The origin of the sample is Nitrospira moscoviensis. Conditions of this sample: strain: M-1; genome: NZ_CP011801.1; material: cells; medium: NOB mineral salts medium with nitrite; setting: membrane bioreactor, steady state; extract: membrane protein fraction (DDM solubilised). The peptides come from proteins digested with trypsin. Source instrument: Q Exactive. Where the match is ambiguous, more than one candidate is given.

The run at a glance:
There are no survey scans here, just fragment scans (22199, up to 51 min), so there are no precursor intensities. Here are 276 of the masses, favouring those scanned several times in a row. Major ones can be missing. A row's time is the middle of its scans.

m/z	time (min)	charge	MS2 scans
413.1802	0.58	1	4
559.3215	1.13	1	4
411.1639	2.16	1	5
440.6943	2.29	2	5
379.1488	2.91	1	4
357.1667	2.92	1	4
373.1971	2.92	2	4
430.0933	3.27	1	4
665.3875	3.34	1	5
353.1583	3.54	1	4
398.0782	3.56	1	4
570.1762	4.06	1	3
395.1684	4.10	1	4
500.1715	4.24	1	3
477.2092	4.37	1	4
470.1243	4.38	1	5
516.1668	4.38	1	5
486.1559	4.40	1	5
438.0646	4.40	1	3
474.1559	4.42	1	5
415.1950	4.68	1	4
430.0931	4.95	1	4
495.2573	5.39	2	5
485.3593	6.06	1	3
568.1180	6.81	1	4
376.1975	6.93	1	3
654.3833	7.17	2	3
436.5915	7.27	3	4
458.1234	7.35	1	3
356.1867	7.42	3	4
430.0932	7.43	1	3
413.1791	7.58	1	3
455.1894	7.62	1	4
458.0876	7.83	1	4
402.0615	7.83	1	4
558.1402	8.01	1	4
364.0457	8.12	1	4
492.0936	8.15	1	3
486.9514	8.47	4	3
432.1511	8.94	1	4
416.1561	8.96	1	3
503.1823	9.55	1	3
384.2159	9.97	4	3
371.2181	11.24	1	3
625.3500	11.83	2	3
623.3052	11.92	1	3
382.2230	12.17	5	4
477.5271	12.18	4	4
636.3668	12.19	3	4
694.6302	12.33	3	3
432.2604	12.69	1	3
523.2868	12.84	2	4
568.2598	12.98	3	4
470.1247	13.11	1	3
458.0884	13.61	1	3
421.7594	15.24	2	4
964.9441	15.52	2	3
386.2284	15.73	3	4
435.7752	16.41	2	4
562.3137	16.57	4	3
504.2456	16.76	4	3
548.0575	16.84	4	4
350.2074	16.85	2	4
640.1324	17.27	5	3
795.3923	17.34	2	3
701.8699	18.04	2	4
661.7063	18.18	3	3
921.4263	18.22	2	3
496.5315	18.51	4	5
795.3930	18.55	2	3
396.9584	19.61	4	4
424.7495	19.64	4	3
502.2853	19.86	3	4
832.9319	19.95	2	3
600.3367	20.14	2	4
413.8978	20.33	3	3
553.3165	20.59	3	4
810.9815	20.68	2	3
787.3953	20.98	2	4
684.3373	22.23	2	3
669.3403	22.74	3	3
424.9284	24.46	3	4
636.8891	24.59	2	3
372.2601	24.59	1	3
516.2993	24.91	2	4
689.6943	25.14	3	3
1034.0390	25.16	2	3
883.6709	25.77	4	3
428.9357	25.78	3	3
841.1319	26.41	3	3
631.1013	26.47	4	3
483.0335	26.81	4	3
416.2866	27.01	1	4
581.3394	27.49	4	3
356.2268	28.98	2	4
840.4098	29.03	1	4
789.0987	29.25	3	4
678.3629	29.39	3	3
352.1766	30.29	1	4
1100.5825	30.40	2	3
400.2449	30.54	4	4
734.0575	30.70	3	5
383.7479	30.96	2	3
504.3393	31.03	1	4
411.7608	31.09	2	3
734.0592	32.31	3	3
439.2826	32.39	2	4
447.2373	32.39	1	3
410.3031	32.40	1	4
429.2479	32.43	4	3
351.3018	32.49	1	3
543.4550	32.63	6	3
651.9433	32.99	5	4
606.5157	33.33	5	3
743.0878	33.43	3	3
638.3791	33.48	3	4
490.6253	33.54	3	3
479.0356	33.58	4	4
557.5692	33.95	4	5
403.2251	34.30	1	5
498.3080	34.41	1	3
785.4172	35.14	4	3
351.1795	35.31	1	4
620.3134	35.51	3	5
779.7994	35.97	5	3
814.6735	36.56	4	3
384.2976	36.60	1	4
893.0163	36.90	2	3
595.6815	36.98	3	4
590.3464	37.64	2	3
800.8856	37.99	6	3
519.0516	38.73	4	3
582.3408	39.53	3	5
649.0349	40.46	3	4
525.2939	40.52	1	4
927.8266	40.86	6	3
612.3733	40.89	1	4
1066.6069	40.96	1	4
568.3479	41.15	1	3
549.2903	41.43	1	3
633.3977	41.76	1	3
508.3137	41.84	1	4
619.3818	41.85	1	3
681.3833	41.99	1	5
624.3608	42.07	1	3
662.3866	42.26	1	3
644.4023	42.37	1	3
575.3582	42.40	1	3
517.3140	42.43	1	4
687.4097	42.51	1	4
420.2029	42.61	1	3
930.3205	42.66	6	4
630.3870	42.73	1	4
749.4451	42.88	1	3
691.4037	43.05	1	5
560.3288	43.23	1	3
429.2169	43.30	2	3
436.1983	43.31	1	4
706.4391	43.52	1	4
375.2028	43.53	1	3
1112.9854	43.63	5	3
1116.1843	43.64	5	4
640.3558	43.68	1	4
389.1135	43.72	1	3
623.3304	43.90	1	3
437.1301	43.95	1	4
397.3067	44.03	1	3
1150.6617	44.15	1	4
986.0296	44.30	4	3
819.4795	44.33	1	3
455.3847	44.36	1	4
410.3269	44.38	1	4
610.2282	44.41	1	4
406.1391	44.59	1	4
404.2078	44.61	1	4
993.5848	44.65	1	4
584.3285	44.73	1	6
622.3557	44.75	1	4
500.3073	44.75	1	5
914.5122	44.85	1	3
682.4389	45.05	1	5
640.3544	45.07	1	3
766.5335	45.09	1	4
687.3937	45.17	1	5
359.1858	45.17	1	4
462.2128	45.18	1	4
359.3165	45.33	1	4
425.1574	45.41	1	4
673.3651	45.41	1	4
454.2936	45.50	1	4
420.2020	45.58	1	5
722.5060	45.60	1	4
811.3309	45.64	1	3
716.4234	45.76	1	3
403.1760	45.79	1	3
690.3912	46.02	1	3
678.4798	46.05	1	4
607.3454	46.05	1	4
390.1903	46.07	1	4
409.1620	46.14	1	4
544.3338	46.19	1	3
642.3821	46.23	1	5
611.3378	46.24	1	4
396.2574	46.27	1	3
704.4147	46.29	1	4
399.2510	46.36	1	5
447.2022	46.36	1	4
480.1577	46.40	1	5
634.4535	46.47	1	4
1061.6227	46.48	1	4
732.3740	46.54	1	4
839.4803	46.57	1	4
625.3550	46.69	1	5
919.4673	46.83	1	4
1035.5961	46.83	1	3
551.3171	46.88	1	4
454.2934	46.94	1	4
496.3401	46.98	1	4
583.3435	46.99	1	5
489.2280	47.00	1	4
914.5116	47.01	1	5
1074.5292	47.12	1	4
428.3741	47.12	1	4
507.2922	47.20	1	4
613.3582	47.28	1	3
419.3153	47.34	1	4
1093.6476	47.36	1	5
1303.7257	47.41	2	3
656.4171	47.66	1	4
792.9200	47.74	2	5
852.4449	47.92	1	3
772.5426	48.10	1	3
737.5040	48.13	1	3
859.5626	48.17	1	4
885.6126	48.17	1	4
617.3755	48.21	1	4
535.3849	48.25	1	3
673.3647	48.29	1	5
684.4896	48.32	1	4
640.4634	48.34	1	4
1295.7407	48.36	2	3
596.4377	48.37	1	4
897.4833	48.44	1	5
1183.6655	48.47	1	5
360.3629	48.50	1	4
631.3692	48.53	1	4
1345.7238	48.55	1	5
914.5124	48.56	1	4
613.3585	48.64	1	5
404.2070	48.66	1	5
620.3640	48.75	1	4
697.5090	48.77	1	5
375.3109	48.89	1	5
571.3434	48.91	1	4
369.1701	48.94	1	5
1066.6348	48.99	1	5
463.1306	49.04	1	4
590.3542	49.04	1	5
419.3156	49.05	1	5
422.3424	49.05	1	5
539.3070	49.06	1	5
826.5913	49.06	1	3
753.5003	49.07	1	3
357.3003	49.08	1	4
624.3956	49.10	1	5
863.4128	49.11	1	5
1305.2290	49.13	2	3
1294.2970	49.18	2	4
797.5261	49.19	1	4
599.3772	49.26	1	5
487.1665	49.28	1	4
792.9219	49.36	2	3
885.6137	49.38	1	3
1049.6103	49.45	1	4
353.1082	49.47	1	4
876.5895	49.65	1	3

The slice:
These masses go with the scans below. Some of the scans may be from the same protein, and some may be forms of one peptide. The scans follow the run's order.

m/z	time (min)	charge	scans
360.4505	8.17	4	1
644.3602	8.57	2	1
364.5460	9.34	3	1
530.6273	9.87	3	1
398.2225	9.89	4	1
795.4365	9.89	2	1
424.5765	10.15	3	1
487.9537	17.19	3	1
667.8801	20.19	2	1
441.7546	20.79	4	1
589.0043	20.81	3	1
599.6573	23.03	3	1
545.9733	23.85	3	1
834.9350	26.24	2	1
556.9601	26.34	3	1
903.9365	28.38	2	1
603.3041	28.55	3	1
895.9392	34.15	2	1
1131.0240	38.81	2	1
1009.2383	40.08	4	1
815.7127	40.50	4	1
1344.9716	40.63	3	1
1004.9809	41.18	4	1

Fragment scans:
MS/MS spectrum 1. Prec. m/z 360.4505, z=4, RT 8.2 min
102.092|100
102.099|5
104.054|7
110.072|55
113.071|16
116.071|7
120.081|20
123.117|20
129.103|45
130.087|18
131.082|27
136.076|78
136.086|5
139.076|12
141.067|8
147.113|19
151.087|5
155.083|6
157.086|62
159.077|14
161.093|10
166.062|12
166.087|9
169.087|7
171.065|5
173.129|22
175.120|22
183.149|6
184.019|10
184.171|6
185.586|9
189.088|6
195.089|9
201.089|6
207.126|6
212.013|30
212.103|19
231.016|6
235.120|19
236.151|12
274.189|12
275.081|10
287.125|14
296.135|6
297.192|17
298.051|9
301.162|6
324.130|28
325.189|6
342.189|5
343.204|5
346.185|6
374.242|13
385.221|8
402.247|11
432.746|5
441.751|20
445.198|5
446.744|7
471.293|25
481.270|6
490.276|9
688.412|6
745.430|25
Likeliest peptide: GTTSLPHGTGKQVR, probability 99%
Fragment matches: 110.072 is H immonium; 131.082 is a2; 141.067 is b2-18; 159.077 is b2; 175.120 is y1; 274.189 is y2; 296.135 is HGT internal; 385.221 is y3-17; 402.247 is y3; 432.746 is y8-18^2+; 441.751 is y8^2+; 481.270 is y9-18^2+; 490.276 is y9^2+; 688.412 is y6; 745.430 is y7

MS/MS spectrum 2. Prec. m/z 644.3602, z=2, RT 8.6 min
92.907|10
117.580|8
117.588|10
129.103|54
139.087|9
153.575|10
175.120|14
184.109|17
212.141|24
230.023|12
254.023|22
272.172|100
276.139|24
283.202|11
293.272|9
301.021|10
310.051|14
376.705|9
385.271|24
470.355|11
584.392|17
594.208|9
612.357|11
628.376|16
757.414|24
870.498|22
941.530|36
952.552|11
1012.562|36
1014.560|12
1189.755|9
Likeliest peptide: M[Oxidation]KAALEKVEPR, probability 99%
Fragment matches: 175.120 is y1; 272.172 is y2; 276.139 is b2; 612.357 is parent-64^2+; 628.376 is y5; 757.414 is y6; 870.498 is y7; 941.530 is y8; 1012.562 is y9

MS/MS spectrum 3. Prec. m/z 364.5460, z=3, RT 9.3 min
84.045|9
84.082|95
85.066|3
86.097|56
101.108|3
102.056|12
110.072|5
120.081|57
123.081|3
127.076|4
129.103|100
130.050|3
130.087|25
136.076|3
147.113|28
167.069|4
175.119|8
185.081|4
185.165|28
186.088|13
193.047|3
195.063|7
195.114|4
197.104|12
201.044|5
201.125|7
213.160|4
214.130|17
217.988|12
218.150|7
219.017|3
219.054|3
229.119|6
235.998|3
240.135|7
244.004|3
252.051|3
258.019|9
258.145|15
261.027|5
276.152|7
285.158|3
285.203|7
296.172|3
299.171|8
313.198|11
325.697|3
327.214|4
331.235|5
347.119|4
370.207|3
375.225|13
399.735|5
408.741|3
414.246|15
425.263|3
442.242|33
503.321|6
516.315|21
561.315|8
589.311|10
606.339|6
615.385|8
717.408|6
Likeliest peptide: GRVEFKVEK, probability 99%
Fragment matches: 84.045 is E-18 immonium; 84.082 is K-17 immonium; 101.108 is K immonium; 102.056 is E immonium; 120.081 is F immonium; 129.103 is y1-18; 130.087 is y1-17; 147.113 is y1; 197.104 is b2-17; 214.130 is b2; 258.145 is y2-18; 285.203 is a3; 296.172 is b3-17; 313.198 is b3; 325.697 is y5^2+; 375.225 is y3; 399.735 is b7-18^2+; 408.741 is b7^2+; 414.246 is a4; 442.242 is b4; 503.321 is y4; 561.315 is a5; 589.311 is b5; 717.408 is b6

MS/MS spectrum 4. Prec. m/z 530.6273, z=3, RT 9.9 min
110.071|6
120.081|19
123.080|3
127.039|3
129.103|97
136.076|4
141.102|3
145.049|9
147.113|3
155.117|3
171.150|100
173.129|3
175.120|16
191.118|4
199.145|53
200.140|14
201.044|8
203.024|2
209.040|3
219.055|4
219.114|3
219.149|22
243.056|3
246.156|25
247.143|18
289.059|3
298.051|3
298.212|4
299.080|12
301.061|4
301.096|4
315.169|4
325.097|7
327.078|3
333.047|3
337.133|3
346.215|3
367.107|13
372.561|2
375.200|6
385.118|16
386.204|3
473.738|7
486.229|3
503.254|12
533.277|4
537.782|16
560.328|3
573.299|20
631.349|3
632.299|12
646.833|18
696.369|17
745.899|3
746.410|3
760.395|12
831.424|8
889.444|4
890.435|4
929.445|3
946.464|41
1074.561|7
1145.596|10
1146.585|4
Likeliest peptide: VVVFAKGEKEQEAR, probability 99%
Fragment matches: 120.081 is F immonium; 171.150 is a2; 175.120 is y1; 191.118 is FA-28 internal; 199.145 is b2; 200.140 is AK internal; 219.114 is FA internal; 219.149 is VF-28 internal; 246.156 is y2; 247.143 is VF internal; 298.212 is b3; 315.169 is KGE internal; 346.215 is VVF internal; 375.200 is y3; 386.204 is KEQ internal; 473.738 is y8^2+; 486.229 is y4-17; 503.254 is y4; 537.782 is y9^2+; 573.299 is y10^2+; 632.299 is y5; 646.833 is y11^2+; 696.369 is y12^2+; 745.899 is y13^2+; 760.395 is y6; 889.444 is y7; 929.445 is y8-17; 946.464 is y8; 1074.561 is y9; 1145.596 is y10

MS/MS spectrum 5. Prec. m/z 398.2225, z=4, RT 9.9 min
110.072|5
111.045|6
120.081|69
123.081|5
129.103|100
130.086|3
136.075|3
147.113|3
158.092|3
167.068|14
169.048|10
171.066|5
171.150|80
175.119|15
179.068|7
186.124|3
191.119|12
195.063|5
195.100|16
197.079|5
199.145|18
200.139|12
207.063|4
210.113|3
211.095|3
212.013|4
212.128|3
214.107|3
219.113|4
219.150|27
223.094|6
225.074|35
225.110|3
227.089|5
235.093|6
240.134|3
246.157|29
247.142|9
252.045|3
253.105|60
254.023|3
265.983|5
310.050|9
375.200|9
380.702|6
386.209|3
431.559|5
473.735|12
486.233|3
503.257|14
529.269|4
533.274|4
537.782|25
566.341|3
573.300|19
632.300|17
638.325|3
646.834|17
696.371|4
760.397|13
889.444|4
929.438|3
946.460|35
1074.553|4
The same neutral mass as scan 4, in a different charge state and at about the same time. Recurring here: that scan's y7, y8, y8^2+, y9, y9^2+, y10^2+, y11^2+ and y12^2+.
Likeliest peptide: VVVFAKGEKEQEAR, probability 99%
Fragment matches: 120.081 is F immonium; 158.092 is y1-17; 171.150 is a2; 175.119 is y1; 186.124 is KG internal; 191.119 is FA-28 internal; 199.145 is b2; 200.139 is AK internal; 219.113 is FA internal; 219.150 is VF-28 internal; 246.157 is y2; 247.142 is VF internal; 375.200 is y3; 380.702 is y6^2+; 431.559 is y11^3+; 473.735 is y8^2+; 486.233 is y4-17; 503.257 is y4; 529.269 is y9-17^2+; 537.782 is y9^2+; 573.300 is y10^2+; 632.300 is y5; 638.325 is y11-17^2+; 646.834 is y11^2+; 696.371 is y12^2+; 760.397 is y6; 889.444 is y7; 929.438 is y8-17; 946.460 is y8; 1074.553 is y9

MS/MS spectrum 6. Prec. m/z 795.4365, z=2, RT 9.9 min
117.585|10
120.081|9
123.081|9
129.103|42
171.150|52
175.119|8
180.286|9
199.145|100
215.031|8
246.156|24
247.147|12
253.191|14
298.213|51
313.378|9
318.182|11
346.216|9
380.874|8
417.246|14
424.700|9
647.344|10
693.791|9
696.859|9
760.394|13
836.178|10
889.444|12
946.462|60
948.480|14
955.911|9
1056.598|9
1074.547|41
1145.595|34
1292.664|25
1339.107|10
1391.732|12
Same neutral mass as scan 4, in a different charge state and at about the same time. Shared peaks include that scan's b3, y1, y2, y6, y7, y8, y9 and y10.
Likeliest peptide: VVVFAKGEKEQEAR, probability 99%
Fragment matches: 120.081 is F immonium; 171.150 is a2; 175.119 is y1; 199.145 is b2; 246.156 is y2; 247.147 is VF internal; 298.213 is b3; 318.182 is VFA internal; 346.216 is VVF internal; 760.394 is y6; 889.444 is y7; 946.462 is y8; 1074.547 is y9; 1145.595 is y10; 1292.664 is y11; 1391.732 is y12

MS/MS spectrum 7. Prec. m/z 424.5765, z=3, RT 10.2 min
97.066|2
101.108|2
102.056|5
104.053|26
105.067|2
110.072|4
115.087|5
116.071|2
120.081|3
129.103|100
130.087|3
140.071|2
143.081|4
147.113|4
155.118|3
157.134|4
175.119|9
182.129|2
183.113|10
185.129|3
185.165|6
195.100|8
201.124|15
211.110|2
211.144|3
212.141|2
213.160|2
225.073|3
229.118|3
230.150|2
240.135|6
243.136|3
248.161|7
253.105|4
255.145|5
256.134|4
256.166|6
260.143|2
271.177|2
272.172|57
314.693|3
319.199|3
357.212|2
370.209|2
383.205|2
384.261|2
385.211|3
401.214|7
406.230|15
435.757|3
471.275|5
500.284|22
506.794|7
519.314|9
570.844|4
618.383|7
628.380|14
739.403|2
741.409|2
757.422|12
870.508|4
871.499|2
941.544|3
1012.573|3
Relative to scan 2, the neutral mass is about 16.00 Da lighter. Shared peaks include that scan's y1, y2, y5, y6, y7, y8 and y9. Moved by the same mass: scan 2's b2 to 260.143.
Likeliest peptide: MKAALEKVEPR, probability 99%
Fragment matches: 101.108 is K immonium; 102.056 is E immonium; 104.053 is M immonium; 115.087 is AA-28 internal; 143.081 is AA internal; 157.134 is AL-28 internal; 175.119 is y1; 185.129 is AL internal; 243.136 is LE internal; 255.145 is y2-17; 256.166 is AAL internal; 260.143 is b2; 271.177 is KAA internal; 272.172 is y2; 314.693 is y5^2+; 357.212 is EKV internal; 370.209 is y6-18^2+; 383.205 is y3-18; 384.261 is KAAL internal; 385.211 is AALE internal; 401.214 is y3; 435.757 is y7^2+; 471.275 is y8^2+; 500.284 is y4; 506.794 is y9^2+; 570.844 is y10^2+; 628.380 is y5; 757.422 is y6; 870.508 is y7; 941.544 is y8; 1012.573 is y9
Another precursor seems to contribute: EVVISATK, 2+, precursor 423.75. Ions: 147.113 is y1; 229.118 is b2; 248.161 is y2; 319.199 is y3; 406.230 is y4; 519.314 is y5; 618.383 is y6

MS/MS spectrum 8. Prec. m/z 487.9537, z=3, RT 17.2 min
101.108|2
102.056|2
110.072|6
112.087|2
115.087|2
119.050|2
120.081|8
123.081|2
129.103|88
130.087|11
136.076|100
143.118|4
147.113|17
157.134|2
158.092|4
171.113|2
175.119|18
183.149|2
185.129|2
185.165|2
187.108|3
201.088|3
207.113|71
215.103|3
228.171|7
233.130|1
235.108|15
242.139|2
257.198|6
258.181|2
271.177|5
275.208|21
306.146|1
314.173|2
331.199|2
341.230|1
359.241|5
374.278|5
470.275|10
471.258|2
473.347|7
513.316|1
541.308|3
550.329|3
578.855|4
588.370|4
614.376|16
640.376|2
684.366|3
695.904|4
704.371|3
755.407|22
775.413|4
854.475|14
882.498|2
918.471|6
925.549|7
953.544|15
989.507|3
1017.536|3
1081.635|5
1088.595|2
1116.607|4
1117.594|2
Likeliest peptide: AYALREAVDVVKK, probability 99%
Fragment matches: 101.108 is K immonium; 102.056 is E immonium; 112.087 is R-17 immonium; 129.103 is y1-18; 130.087 is y1-17; 136.076 is Y immonium; 143.118 is AV-28 internal; 147.113 is y1; 157.134 is AL-28 internal; 171.113 is AV internal; 185.129 is AL internal; 187.108 is VD-28 internal; 201.088 is EA internal; 207.113 is a2; 215.103 is VD internal; 228.171 is VK internal; 235.108 is b2; 257.198 is y2-18; 258.181 is y2-17; 275.208 is y2; 306.146 is b3; 314.173 is VDV internal; 341.230 is ALR internal; 374.278 is y3; 470.275 is ALRE internal; 473.347 is y4; 513.316 is y9-18^2+; 578.855 is y10^2+; 588.370 is y5; 614.376 is y11^2+; 695.904 is y12^2+; 704.371 is b6; 775.413 is b7; 989.507 is b9

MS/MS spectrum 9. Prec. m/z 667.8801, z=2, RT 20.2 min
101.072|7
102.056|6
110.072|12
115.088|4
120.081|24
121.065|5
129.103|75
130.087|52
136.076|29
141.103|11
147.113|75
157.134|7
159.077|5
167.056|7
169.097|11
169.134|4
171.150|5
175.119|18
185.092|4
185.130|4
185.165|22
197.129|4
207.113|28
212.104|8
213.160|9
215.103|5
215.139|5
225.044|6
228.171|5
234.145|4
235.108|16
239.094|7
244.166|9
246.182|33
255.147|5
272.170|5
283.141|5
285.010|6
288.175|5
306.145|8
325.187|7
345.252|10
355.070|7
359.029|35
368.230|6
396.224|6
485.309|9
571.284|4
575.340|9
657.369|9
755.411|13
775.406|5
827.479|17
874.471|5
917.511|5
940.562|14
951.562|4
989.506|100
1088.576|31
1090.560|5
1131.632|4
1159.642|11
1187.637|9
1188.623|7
Likeliest peptide: AYALREAVDVVK picked at isotope +1, probability 99%
Fragment matches: 102.056 is E immonium; 129.103 is y1-18; 130.087 is y1-17; 136.076 is Y immonium; 147.113 is y1; 157.134 is AL-28 internal; 185.130 is AL internal; 207.113 is a2; 215.103 is VD internal; 228.171 is y2-18; 235.108 is b2; 246.182 is y2; 306.145 is b3; 345.252 is y3; 775.406 is b7; 874.471 is b8; 989.506 is b9; 1088.576 is b10; 1159.642 is a11; 1187.637 is b11

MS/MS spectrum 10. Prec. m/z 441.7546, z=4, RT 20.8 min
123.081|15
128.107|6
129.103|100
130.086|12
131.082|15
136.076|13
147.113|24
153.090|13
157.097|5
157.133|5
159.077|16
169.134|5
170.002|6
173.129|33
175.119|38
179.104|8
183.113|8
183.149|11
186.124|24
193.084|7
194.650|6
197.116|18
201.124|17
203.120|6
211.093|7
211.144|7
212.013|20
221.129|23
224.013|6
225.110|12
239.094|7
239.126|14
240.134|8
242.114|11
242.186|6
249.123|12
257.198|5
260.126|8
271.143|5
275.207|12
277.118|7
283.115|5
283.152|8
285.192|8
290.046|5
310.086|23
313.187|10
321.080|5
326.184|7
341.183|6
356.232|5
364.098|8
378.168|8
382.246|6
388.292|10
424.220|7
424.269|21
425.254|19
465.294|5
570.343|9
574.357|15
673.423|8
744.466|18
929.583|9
Likeliest peptide: TGTVTFEVGKAVGEIKK, probability 99%
Fragment matches: 129.103 is y1-18; 130.086 is y1-17; 131.082 is a2; 147.113 is y1; 159.077 is b2; 194.650 is y3^2+; 242.114 is b3-18; 257.198 is y2-18; 260.126 is b3; 275.207 is y2; 285.192 is VGK internal; 341.183 is b4-18; 356.232 is VGKA internal; 378.168 is TFE internal; 388.292 is y3; 465.294 is y9^2+; 570.343 is y11-18^2+; 574.357 is y5; 673.423 is y6; 744.466 is y7; 929.583 is y9

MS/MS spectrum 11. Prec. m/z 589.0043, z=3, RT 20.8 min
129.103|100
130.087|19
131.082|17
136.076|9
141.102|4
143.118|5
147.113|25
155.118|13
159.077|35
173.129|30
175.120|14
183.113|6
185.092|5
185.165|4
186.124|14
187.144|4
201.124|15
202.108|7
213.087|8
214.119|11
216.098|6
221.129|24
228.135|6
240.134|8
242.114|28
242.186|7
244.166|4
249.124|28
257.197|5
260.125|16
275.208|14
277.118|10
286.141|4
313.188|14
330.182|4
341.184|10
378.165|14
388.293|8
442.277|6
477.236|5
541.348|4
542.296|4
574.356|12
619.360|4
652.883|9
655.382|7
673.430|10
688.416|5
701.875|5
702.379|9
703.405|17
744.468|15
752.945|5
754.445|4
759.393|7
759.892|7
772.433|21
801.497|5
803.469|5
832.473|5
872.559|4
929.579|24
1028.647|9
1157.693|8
Likeliest peptide: TGTVTFEVGKAVGEIKK picked at isotope +1, probability 99%
Fragment matches: 129.103 is y1-18; 130.087 is y1-17; 131.082 is a2; 147.113 is y1; 159.077 is b2; 228.135 is AVG internal; 242.114 is b3-18; 257.197 is y2-18; 260.125 is b3; 275.208 is y2; 286.141 is EVG internal; 341.184 is b4-18; 378.165 is TFE internal; 388.293 is y3; 477.236 is VTFE internal; 574.356 is y5; 652.883 is y12^2+; 673.430 is y6; 703.405 is y13^2+; 744.468 is y7; 752.945 is y14^2+; 803.469 is y15^2+; 872.559 is y8; 929.579 is y9; 1028.647 is y10; 1157.693 is y11

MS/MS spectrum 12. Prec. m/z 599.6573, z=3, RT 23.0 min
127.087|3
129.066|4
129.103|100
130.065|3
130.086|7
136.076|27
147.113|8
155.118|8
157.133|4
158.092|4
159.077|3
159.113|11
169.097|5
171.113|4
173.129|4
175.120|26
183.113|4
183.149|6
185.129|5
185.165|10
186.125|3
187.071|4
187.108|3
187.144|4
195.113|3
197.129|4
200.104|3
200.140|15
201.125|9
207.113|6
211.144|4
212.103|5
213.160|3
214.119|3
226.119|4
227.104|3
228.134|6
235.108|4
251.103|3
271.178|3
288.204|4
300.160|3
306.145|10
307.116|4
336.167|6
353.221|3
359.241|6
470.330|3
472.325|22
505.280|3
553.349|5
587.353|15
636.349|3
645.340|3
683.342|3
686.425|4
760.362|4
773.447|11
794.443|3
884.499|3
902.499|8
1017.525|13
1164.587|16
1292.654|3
Likeliest peptide: KAAYAKFDESVDLALR, probability 99%
Fragment matches: 127.087 is b3-18^2+; 136.076 is Y immonium; 158.092 is y1-17; 175.120 is y1; 183.113 is b2-17; 200.140 is b2; 271.178 is b3; 288.204 is y2; 306.145 is AAY internal; 359.241 is y3; 472.325 is y4; 505.280 is b5; 587.353 is y5; 686.425 is y6; 773.447 is y7; 902.499 is y8; 1017.525 is y9; 1164.587 is y10

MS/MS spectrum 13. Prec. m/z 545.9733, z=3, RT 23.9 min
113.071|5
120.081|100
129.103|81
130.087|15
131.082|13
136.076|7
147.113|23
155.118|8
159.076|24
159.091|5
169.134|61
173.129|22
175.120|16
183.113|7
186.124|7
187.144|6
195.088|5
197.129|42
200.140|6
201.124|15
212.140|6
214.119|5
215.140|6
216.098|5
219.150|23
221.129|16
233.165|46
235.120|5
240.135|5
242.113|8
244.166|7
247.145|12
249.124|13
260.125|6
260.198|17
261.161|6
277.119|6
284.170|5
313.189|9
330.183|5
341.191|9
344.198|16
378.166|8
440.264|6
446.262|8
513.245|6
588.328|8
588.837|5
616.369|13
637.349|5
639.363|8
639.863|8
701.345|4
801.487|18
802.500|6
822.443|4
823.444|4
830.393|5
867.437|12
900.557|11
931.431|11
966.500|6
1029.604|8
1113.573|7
Against scan 10, the neutral mass is about 128.09 Da lighter. The peaks in common include that scan's b2, b3 and y1. Shifted by that mass: scan 10's y3 to 260.198 (y2 here), y5 to 446.262 (y4 here), y7 to 616.369 (y6 here), y9 to 801.487 (y8 here).
Likeliest peptide: TGTVTFEVGKAVGEIK, probability 99%
Fragment matches: 120.081 is F immonium; 129.103 is y1-18; 130.087 is y1-17; 131.082 is a2; 147.113 is y1; 159.076 is b2; 242.113 is b3-18; 260.125 is b3; 260.198 is y2; 378.166 is TFE internal; 446.262 is y4; 588.837 is y11^2+; 616.369 is y6; 639.363 is y12^2+; 639.863 is y12^2+ iso1; 801.487 is y8; 900.557 is y9; 1029.604 is y10
Another precursor seems to contribute: FIPVFVTENM[Oxidation]VGHK, 3+, precursor 545.29. Ions: 261.161 is b2; 284.170 is y2; 341.191 is y3; 440.264 is y4; 701.345 is y6; 931.431 is y8

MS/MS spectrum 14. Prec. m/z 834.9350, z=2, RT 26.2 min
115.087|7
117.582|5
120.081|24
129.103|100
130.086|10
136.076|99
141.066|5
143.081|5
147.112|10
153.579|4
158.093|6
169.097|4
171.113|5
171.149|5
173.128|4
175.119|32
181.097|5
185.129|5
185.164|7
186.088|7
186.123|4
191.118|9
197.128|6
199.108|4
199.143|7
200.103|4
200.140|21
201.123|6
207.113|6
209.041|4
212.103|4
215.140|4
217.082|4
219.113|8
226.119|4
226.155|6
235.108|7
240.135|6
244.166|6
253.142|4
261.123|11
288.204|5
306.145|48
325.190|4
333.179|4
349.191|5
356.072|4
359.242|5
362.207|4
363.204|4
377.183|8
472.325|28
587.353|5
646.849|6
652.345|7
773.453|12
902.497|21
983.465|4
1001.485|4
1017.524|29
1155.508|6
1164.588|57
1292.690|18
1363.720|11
Compared with scan 12, the neutral mass is about 128.09 Da lighter. The peaks in common include scan 12's y2, y3, y4, y5, y7, y8, y9 and y10. Moved by the same mass: that scan's b3 to 143.081 (b2 here), b5 to 377.183 (b4 here).
Likeliest peptide: AAYAKFDESVDLALR, probability 99%
Fragment matches: 115.087 is a2; 120.081 is F immonium; 136.076 is Y immonium; 143.081 is b2; 158.093 is y1-17; 175.119 is y1; 185.129 is LA internal; 200.140 is AK internal; 207.113 is AY-28 internal; 217.082 is ES internal; 235.108 is AY internal; 288.204 is y2; 306.145 is b3; 359.242 is y3; 363.204 is YAK internal; 377.183 is b4; 472.325 is y4; 587.353 is y5; 646.849 is y11^2+; 652.345 is b6; 773.453 is y7; 902.497 is y8; 1017.524 is y9; 1164.588 is y10; 1292.690 is y11; 1363.720 is y12

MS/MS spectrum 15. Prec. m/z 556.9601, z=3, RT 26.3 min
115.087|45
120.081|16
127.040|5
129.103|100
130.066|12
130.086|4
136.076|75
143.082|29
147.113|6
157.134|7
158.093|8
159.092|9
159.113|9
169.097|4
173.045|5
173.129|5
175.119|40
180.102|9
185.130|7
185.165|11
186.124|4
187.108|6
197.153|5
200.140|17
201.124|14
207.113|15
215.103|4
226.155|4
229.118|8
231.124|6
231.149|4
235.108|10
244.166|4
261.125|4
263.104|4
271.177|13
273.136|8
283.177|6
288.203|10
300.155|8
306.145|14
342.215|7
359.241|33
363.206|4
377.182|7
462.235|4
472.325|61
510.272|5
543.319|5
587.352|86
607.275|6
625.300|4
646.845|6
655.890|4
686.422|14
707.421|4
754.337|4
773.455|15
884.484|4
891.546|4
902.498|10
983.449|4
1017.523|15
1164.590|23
The same neutral mass as scan 14, at another charge and at about the same time. Shared peaks include scan 14's y3, y4, y5, y7, y8, y9, y10 and y11^2+.
Likeliest peptide: AAYAKFDESVDLALR, probability 99%
Fragment matches: 115.087 is a2; 120.081 is F immonium; 136.076 is Y immonium; 143.082 is b2; 157.134 is LA-28 internal; 158.093 is y1-17; 159.113 is SV-28 internal; 169.097 is SV-18 internal; 175.119 is y1; 185.130 is LA internal; 187.108 is SV internal; 200.140 is AK internal; 201.124 is DL-28 internal; 207.113 is AY-28 internal; 215.103 is VD internal; 229.118 is DL internal; 235.108 is AY internal; 263.104 is FD internal; 271.177 is y2-17; 288.203 is y2; 300.155 is DLA internal; 306.145 is b3; 342.215 is y3-17; 359.241 is y3; 363.206 is YAK internal; 377.182 is b4; 462.235 is AKFD internal; 472.325 is y4; 510.272 is YAKF internal; 587.352 is y5; 646.845 is y11^2+; 686.422 is y6; 773.455 is y7; 884.484 is y8-18; 902.498 is y8; 983.449 is b9; 1017.523 is y9; 1164.590 is y10

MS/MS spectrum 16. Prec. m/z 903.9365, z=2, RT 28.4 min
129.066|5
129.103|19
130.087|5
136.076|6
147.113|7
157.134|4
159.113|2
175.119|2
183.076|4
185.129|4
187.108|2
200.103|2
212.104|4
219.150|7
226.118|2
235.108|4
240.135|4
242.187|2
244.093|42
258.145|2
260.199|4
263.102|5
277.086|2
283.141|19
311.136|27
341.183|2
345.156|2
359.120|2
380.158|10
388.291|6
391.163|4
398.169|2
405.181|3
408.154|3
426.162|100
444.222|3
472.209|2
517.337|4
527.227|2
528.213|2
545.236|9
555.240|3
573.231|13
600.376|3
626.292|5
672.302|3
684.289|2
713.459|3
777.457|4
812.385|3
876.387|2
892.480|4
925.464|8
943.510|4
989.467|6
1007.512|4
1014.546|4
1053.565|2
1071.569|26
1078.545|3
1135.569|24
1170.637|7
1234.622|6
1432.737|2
Likeliest peptide: [Gln->pyro-Glu]-QAGADFVGADDLM[Oxidation]EKIK, probability 99%
Fragment matches: 129.066 is AG internal; 129.103 is y1-18; 130.087 is y1-17; 147.113 is y1; 183.076 is b2; 200.103 is AGA internal; 212.104 is a3; 235.108 is DF-28 internal; 240.135 is EK-18 internal; 242.187 is y2-18; 244.093 is GAD internal; 258.145 is EK internal; 260.199 is y2; 263.102 is DF internal; 277.086 is M[Oxidation]E internal; 283.141 is a4; 311.136 is b4; 359.120 is GADD internal; 388.291 is y3; 391.163 is GADF internal; 398.169 is a5; 405.181 is M[Oxidation]EK internal; 408.154 is b5-18; 426.162 is b5; 517.337 is y4; 545.236 is a6; 573.231 is b6; 600.376 is y5-64; 672.302 is b7; 713.459 is y6-64; 777.457 is y6; 892.480 is y7; 943.510 is y8-64; 1007.512 is y8; 1014.546 is y9-64; 1071.569 is y10-64; 1078.545 is y9; 1135.569 is y10; 1170.637 is y11-64; 1234.622 is y11; 1432.737 is y13-64

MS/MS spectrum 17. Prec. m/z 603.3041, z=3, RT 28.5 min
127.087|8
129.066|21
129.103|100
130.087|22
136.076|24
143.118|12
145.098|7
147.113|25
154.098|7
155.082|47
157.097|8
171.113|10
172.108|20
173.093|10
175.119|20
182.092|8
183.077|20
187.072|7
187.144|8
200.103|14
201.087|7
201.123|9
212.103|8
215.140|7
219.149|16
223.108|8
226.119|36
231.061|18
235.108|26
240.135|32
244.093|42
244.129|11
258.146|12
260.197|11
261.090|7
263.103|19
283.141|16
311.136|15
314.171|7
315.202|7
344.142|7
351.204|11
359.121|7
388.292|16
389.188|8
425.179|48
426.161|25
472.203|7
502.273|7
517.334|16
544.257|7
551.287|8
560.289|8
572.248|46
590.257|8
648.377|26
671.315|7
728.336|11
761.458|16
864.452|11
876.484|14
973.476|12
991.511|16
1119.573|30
Compared with scan 16, the neutral mass is about 1.03 Da heavier. Recurring here: scan 16's y1, y2, y3 and y4.
Likeliest peptide: QAGADFVGADDLMEKIK, probability 99%
Fragment matches: 129.103 is y1-18; 130.087 is y1-17; 147.113 is y1; 172.108 is a2; 182.092 is b2-18; 183.077 is b2-17; 200.103 is b2; 244.093 is GAD internal; 260.197 is y2; 311.136 is b4-17; 359.121 is GADD internal; 388.292 is y3; 389.188 is MEK internal; 425.179 is b5-18; 426.161 is b5-17; 502.273 is LMEK internal; 517.334 is y4; 551.287 is y10-18^2+; 560.289 is y10^2+; 572.248 is b6-18; 590.257 is b6; 648.377 is y5; 671.315 is b7-18; 728.336 is b8-18; 761.458 is y6; 876.484 is y7; 991.511 is y8; 1119.573 is y10

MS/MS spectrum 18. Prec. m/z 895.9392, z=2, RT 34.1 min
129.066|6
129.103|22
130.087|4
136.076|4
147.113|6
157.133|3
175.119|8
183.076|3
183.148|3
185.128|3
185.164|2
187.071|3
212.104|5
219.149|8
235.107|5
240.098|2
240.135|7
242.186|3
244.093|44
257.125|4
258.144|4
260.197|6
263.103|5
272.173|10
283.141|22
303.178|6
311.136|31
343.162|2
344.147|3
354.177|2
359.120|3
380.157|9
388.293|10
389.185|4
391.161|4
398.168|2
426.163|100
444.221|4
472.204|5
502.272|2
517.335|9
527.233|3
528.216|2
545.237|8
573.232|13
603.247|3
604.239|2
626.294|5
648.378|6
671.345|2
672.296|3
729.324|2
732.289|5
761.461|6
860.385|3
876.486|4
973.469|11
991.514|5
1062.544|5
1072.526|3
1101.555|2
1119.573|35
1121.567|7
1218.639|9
Against scan 16, the neutral mass is about 15.99 Da lighter. The peaks in common include scan 16's b4, b5, b6, b7, y1, y2, y3 and y4. Shifted by that mass: that scan's y6 to 761.461, y7 to 876.486, y8 to 991.514, y9 to 1062.544, y10 to 1119.573.
Likeliest peptide: [Gln->pyro-Glu]-QAGADFVGADDLMEKIK, probability 99%
Fragment matches: 129.066 is AG internal; 129.103 is y1-18; 130.087 is y1-17; 147.113 is y1; 183.076 is b2; 187.071 is AD internal; 212.104 is a3; 235.107 is DF-28 internal; 240.098 is b3; 240.135 is EK-18 internal; 242.186 is y2-18; 244.093 is GAD internal; 258.144 is EK internal; 260.197 is y2; 263.103 is DF internal; 283.141 is a4; 311.136 is b4; 343.162 is VGAD internal; 344.147 is DDL internal; 359.120 is GADD internal; 388.293 is y3; 389.185 is MEK internal; 391.161 is GADF internal; 398.168 is a5; 426.163 is b5; 502.272 is LMEK internal; 517.335 is y4; 545.237 is a6; 573.232 is b6; 648.378 is y5; 672.296 is b7; 729.324 is b8; 761.461 is y6; 876.486 is y7; 991.514 is y8; 1062.544 is y9; 1101.555 is y10-18; 1119.573 is y10; 1218.639 is y11

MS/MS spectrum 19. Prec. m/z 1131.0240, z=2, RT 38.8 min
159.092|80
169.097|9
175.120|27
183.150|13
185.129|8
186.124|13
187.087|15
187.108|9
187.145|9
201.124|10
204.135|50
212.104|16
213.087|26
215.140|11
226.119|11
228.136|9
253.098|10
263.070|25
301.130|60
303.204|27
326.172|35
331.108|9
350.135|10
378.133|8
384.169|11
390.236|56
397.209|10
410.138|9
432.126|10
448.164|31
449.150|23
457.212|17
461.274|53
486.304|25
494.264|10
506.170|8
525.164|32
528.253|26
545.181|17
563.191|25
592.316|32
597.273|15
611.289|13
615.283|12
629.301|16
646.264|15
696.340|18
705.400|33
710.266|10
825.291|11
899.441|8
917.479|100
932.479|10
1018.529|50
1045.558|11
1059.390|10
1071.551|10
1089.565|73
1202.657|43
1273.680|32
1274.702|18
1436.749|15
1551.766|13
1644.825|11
Likeliest peptide: GGWM[Oxidation]DFDYAIATPDLMASVGK, probability 99%
Fragment matches: 159.092 is W immonium; 185.129 is AI internal; 186.124 is y2-18; 187.108 is y2-17; 204.135 is y2; 213.087 is PD internal; 263.070 is M[Oxidation]D internal; 301.130 is b3; 303.204 is y3; 326.172 is PDL internal; 350.135 is DYA internal; 378.133 is DFD internal; 384.169 is b4-64; 390.236 is y4; 410.138 is M[Oxidation]DF internal; 448.164 is b4; 449.150 is WM[Oxidation]D internal; 457.212 is PDLM internal; 461.274 is y5; 506.170 is GWM[Oxidation]D internal; 525.164 is M[Oxidation]DFD internal; 528.253 is PDLMA internal; 545.181 is b5-18; 563.191 is b5; 592.316 is y6; 615.283 is PDLMAS internal; 646.264 is b6-64; 705.400 is y7; 710.266 is b6; 825.291 is b7; 917.479 is y9; 1018.529 is y10; 1059.390 is b9; 1071.551 is y11-18; 1089.565 is y11; 1202.657 is y12; 1273.680 is y13; 1436.749 is y14; 1551.766 is y15

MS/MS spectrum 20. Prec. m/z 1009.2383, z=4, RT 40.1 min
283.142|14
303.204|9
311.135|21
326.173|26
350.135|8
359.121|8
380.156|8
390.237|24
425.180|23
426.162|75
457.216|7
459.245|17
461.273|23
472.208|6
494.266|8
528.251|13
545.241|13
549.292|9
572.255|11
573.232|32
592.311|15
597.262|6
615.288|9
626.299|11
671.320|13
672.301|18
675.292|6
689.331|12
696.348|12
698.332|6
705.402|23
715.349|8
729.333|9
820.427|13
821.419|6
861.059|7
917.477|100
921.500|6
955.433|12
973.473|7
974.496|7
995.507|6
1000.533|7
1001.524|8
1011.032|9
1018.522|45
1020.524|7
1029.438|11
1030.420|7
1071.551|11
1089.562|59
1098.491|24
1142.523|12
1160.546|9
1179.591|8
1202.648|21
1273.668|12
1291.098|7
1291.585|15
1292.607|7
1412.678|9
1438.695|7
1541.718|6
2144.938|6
Relative to scan 19, the neutral mass is about 1772.89 Da heavier. Recurring here: scan 19's y5, y6, y7, y9, y10, y11, y12 and y13.
Likeliest peptide: QAGADFVGADDLMEKIKGGWMDFDYAIATPDLMASVGK, probability 90%
Fragment matches: 303.204 is y3; 311.135 is b4-17; 326.173 is PDL internal; 350.135 is DYA internal; 359.121 is GADD internal; 390.237 is y4; 425.180 is b5-18; 426.162 is b5-17; 457.216 is PDLM internal; 459.245 is y9^2+; 461.273 is y5; 528.251 is PDLMA internal; 572.255 is b6-18; 573.232 is b6-17; 592.311 is y6; 671.320 is b7-18; 672.301 is b7-17; 689.331 is b7; 705.402 is y7; 729.333 is b8-17; 820.427 is y8; 917.477 is y9; 1000.533 is y10-18; 1018.522 is y10; 1029.438 is b11-18; 1030.420 is b11-17; 1071.551 is y11-18; 1089.562 is y11; 1142.523 is b12-18; 1202.648 is y12; 1273.668 is y13; 1291.098 is b24-17^2+; 1291.585 is b13

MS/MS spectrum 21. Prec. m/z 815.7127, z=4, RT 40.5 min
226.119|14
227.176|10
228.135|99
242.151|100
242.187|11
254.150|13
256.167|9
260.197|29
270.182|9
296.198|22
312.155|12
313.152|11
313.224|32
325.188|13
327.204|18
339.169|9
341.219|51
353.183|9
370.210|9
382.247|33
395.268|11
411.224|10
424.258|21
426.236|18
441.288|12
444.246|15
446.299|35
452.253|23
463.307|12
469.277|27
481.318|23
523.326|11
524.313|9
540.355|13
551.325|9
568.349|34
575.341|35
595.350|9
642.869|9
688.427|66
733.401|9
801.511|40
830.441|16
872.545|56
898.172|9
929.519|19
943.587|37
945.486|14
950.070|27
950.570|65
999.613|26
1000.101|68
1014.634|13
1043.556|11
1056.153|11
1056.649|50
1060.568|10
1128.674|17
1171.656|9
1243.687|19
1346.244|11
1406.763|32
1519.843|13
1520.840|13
Likeliest peptide: AGIVQVPVGKVSFDVNKLYDNAAAIIESVIK picked at isotope +2, probability 85%; alternatively AGIVQVPVGKVSFDVN[Deamidated]KLYDNAAAIIESVIK picked at isotope +1, probability 10%
Either deamidation, or the instrument picked a heavier isotope.
Fragment matches for the first candidate: 227.176 is II internal; 228.135 is VQ internal; 242.151 is b3; 242.187 is y2-18; 254.150 is PVG internal; 256.167 is AAI internal; 260.197 is y2; 270.182 is GIV internal; 296.198 is VPV internal; 313.224 is a4; 325.188 is QVP internal; 327.204 is VQV internal; 341.219 is b4; 382.247 is PVGK internal; 424.258 is VQVP internal; 446.299 is y4; 452.253 is b5-17; 469.277 is b5; 481.318 is PVGKV internal; 540.355 is a6; 551.325 is b6-17; 568.349 is b6; 575.341 is y5; 688.427 is y6; 801.511 is y7; 872.545 is y8; 943.587 is y9; 1128.674 is y11; 1243.687 is y12; 1406.763 is y13; 1519.843 is y14; 1520.840 is y14 iso1

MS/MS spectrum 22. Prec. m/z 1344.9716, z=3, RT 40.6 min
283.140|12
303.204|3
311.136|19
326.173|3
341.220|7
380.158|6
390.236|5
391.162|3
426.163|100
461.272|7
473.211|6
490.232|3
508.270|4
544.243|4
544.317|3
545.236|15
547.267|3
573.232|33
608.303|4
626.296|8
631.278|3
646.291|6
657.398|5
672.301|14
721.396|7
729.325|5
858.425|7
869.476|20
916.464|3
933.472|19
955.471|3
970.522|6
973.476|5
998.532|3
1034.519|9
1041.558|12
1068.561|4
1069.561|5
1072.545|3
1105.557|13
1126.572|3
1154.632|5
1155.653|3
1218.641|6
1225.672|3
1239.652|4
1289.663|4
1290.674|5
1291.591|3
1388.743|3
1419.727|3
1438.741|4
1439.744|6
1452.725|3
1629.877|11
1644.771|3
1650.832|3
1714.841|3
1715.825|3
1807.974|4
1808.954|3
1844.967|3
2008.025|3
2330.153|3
Against scan 16, this peptide measures about 2226.03 Da heavier. Recurring here: scan 16's b4, b5, b6 and b7.
Likeliest peptide: [Gln->pyro-Glu]-QAGADFVGADDLMEKIKGGWMDFDYAIATPDLM[Oxidation]ASVGK, probability 90%
Fragment matches: 283.140 is a4; 303.204 is y3; 311.136 is b4; 326.173 is PDL internal; 390.236 is y4; 391.162 is GADF internal; 426.163 is b5; 461.272 is y5; 473.211 is PDLM[Oxidation] internal; 544.243 is PDLM[Oxidation]A internal; 545.236 is a6; 573.232 is b6; 608.303 is y6; 631.278 is PDLM[Oxidation]AS internal; 657.398 is y7-64; 672.301 is b7; 721.396 is y7; 729.325 is b8; 869.476 is y9-64; 933.472 is y9; 970.522 is y10-64; 1034.519 is y10; 1041.558 is y11-64; 1105.557 is y11; 1218.641 is y12; 1388.743 is y14-64; 1644.771 is b16; 1650.832 is y16-64; 1714.841 is y16
Another precursor seems to contribute: NLIVSGVYSQPITSWWSQALTLAR, 2+, precursor 1345.73. Ions: 341.220 is b3; 1629.877 is y14; 1844.967 is y16; 2008.025 is y17

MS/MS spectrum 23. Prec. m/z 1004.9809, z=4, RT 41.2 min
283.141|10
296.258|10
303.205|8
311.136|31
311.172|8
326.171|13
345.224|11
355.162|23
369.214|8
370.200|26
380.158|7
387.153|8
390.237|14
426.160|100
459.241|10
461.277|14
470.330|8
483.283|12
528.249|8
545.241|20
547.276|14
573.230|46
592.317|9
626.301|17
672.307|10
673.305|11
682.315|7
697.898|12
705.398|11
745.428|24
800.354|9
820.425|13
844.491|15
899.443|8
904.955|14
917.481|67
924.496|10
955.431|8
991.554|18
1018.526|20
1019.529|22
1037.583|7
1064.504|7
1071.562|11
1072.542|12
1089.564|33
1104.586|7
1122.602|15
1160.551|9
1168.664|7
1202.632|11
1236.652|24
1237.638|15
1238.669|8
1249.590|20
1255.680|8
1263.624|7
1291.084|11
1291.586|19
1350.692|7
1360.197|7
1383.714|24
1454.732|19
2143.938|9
Relative to scan 22, this peptide measures about 16.00 Da lighter. Shared peaks include that scan's b4, b5, b6, b7, y3, y4 and y5. Shifted by that mass: that scan's y6 to 592.317, y7 to 705.398, y9 to 917.481, y10 to 1018.526, y11 to 1089.564.
Likeliest peptide: [Gln->pyro-Glu]-QAGADFVGADDLMEKIKGGWMDFDYAIATPDLMASVGK, probability 90%
Fragment matches: 283.141 is a4; 303.205 is y3; 311.136 is b4; 326.171 is PDL internal; 390.237 is y4; 426.160 is b5; 459.241 is y9^2+; 461.277 is y5; 528.249 is PDLMA internal; 545.241 is a6; 573.230 is b6; 592.317 is y6; 672.307 is b7; 705.398 is y7; 800.354 is b9; 820.425 is y8; 917.481 is y9; 1018.526 is y10; 1019.529 is y10 iso1; 1071.562 is y11-18; 1072.542 is y11-17; 1089.564 is y11; 1202.632 is y12; 1255.680 is y13-18; 1291.084 is b24^2+; 1291.586 is b24^2+ iso1
Another precursor seems to contribute: VTPEQAFNMFVSALEVAR, 2+, precursor 1005.02. Ions: 345.224 is y3; 745.428 is y7; 844.491 is y8; 991.554 is y9; 1122.602 is y10; 1383.714 is y12

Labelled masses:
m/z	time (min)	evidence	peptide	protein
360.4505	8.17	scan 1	GTTSLPHGTGKQVR	rplA
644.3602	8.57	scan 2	M[Oxidation]KAALEKVEPR	rplA
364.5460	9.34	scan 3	GRVEFKVEK	rplA
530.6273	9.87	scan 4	VVVFAKGEKEQEAR	rplA
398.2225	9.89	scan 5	VVVFAKGEKEQEAR	rplA
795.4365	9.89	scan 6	VVVFAKGEKEQEAR	rplA
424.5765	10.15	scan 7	MKAALEKVEPR	rplA
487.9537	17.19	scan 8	AYALREAVDVVKK	rplA
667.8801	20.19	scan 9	AYALREAVDVVK picked at isotope +1	rplA
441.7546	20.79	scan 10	TGTVTFEVGKAVGEIKK	rplA
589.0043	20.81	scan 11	TGTVTFEVGKAVGEIKK picked at isotope +1	rplA
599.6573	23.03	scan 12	KAAYAKFDESVDLALR	rplA
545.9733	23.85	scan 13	TGTVTFEVGKAVGEIK	rplA
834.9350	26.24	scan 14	AAYAKFDESVDLALR	rplA
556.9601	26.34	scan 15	AAYAKFDESVDLALR	rplA
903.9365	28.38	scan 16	[Gln->pyro-Glu]-QAGADFVGADDLM[Oxidation]EKIK	rplA
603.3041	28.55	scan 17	QAGADFVGADDLMEKIK	rplA
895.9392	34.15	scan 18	[Gln->pyro-Glu]-QAGADFVGADDLMEKIK	rplA
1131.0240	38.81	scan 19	GGWM[Oxidation]DFDYAIATPDLMASVGK	rplA
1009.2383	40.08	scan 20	QAGADFVGADDLMEKIKGGWMDFDYAIATPDLMASVGK	rplA
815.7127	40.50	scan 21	AGIVQVPVGKVSFDVNKLYDNAAAIIESVIK picked at isotope +2	rplA
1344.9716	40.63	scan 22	[Gln->pyro-Glu]-QAGADFVGADDLMEKIKGGWMDFDYAIATPDLM[Oxidation]ASVGK	rplA
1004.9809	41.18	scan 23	[Gln->pyro-Glu]-QAGADFVGADDLMEKIKGGWMDFDYAIATPDLMASVGK	rplA

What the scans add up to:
- Scans 1, 2, 3, 4, 5, 6, 7, 8, 9, 10, 11, 12, 13, 14, 15, 16, 17, 18, 19, 20, 21, 22 and 23: 14 peptides of Large ribosomal subunit protein uL1 (rplA, A0A0K2G9K8). These scans cover residues 5-43, 57-122 and 138-194 of its 230 residues.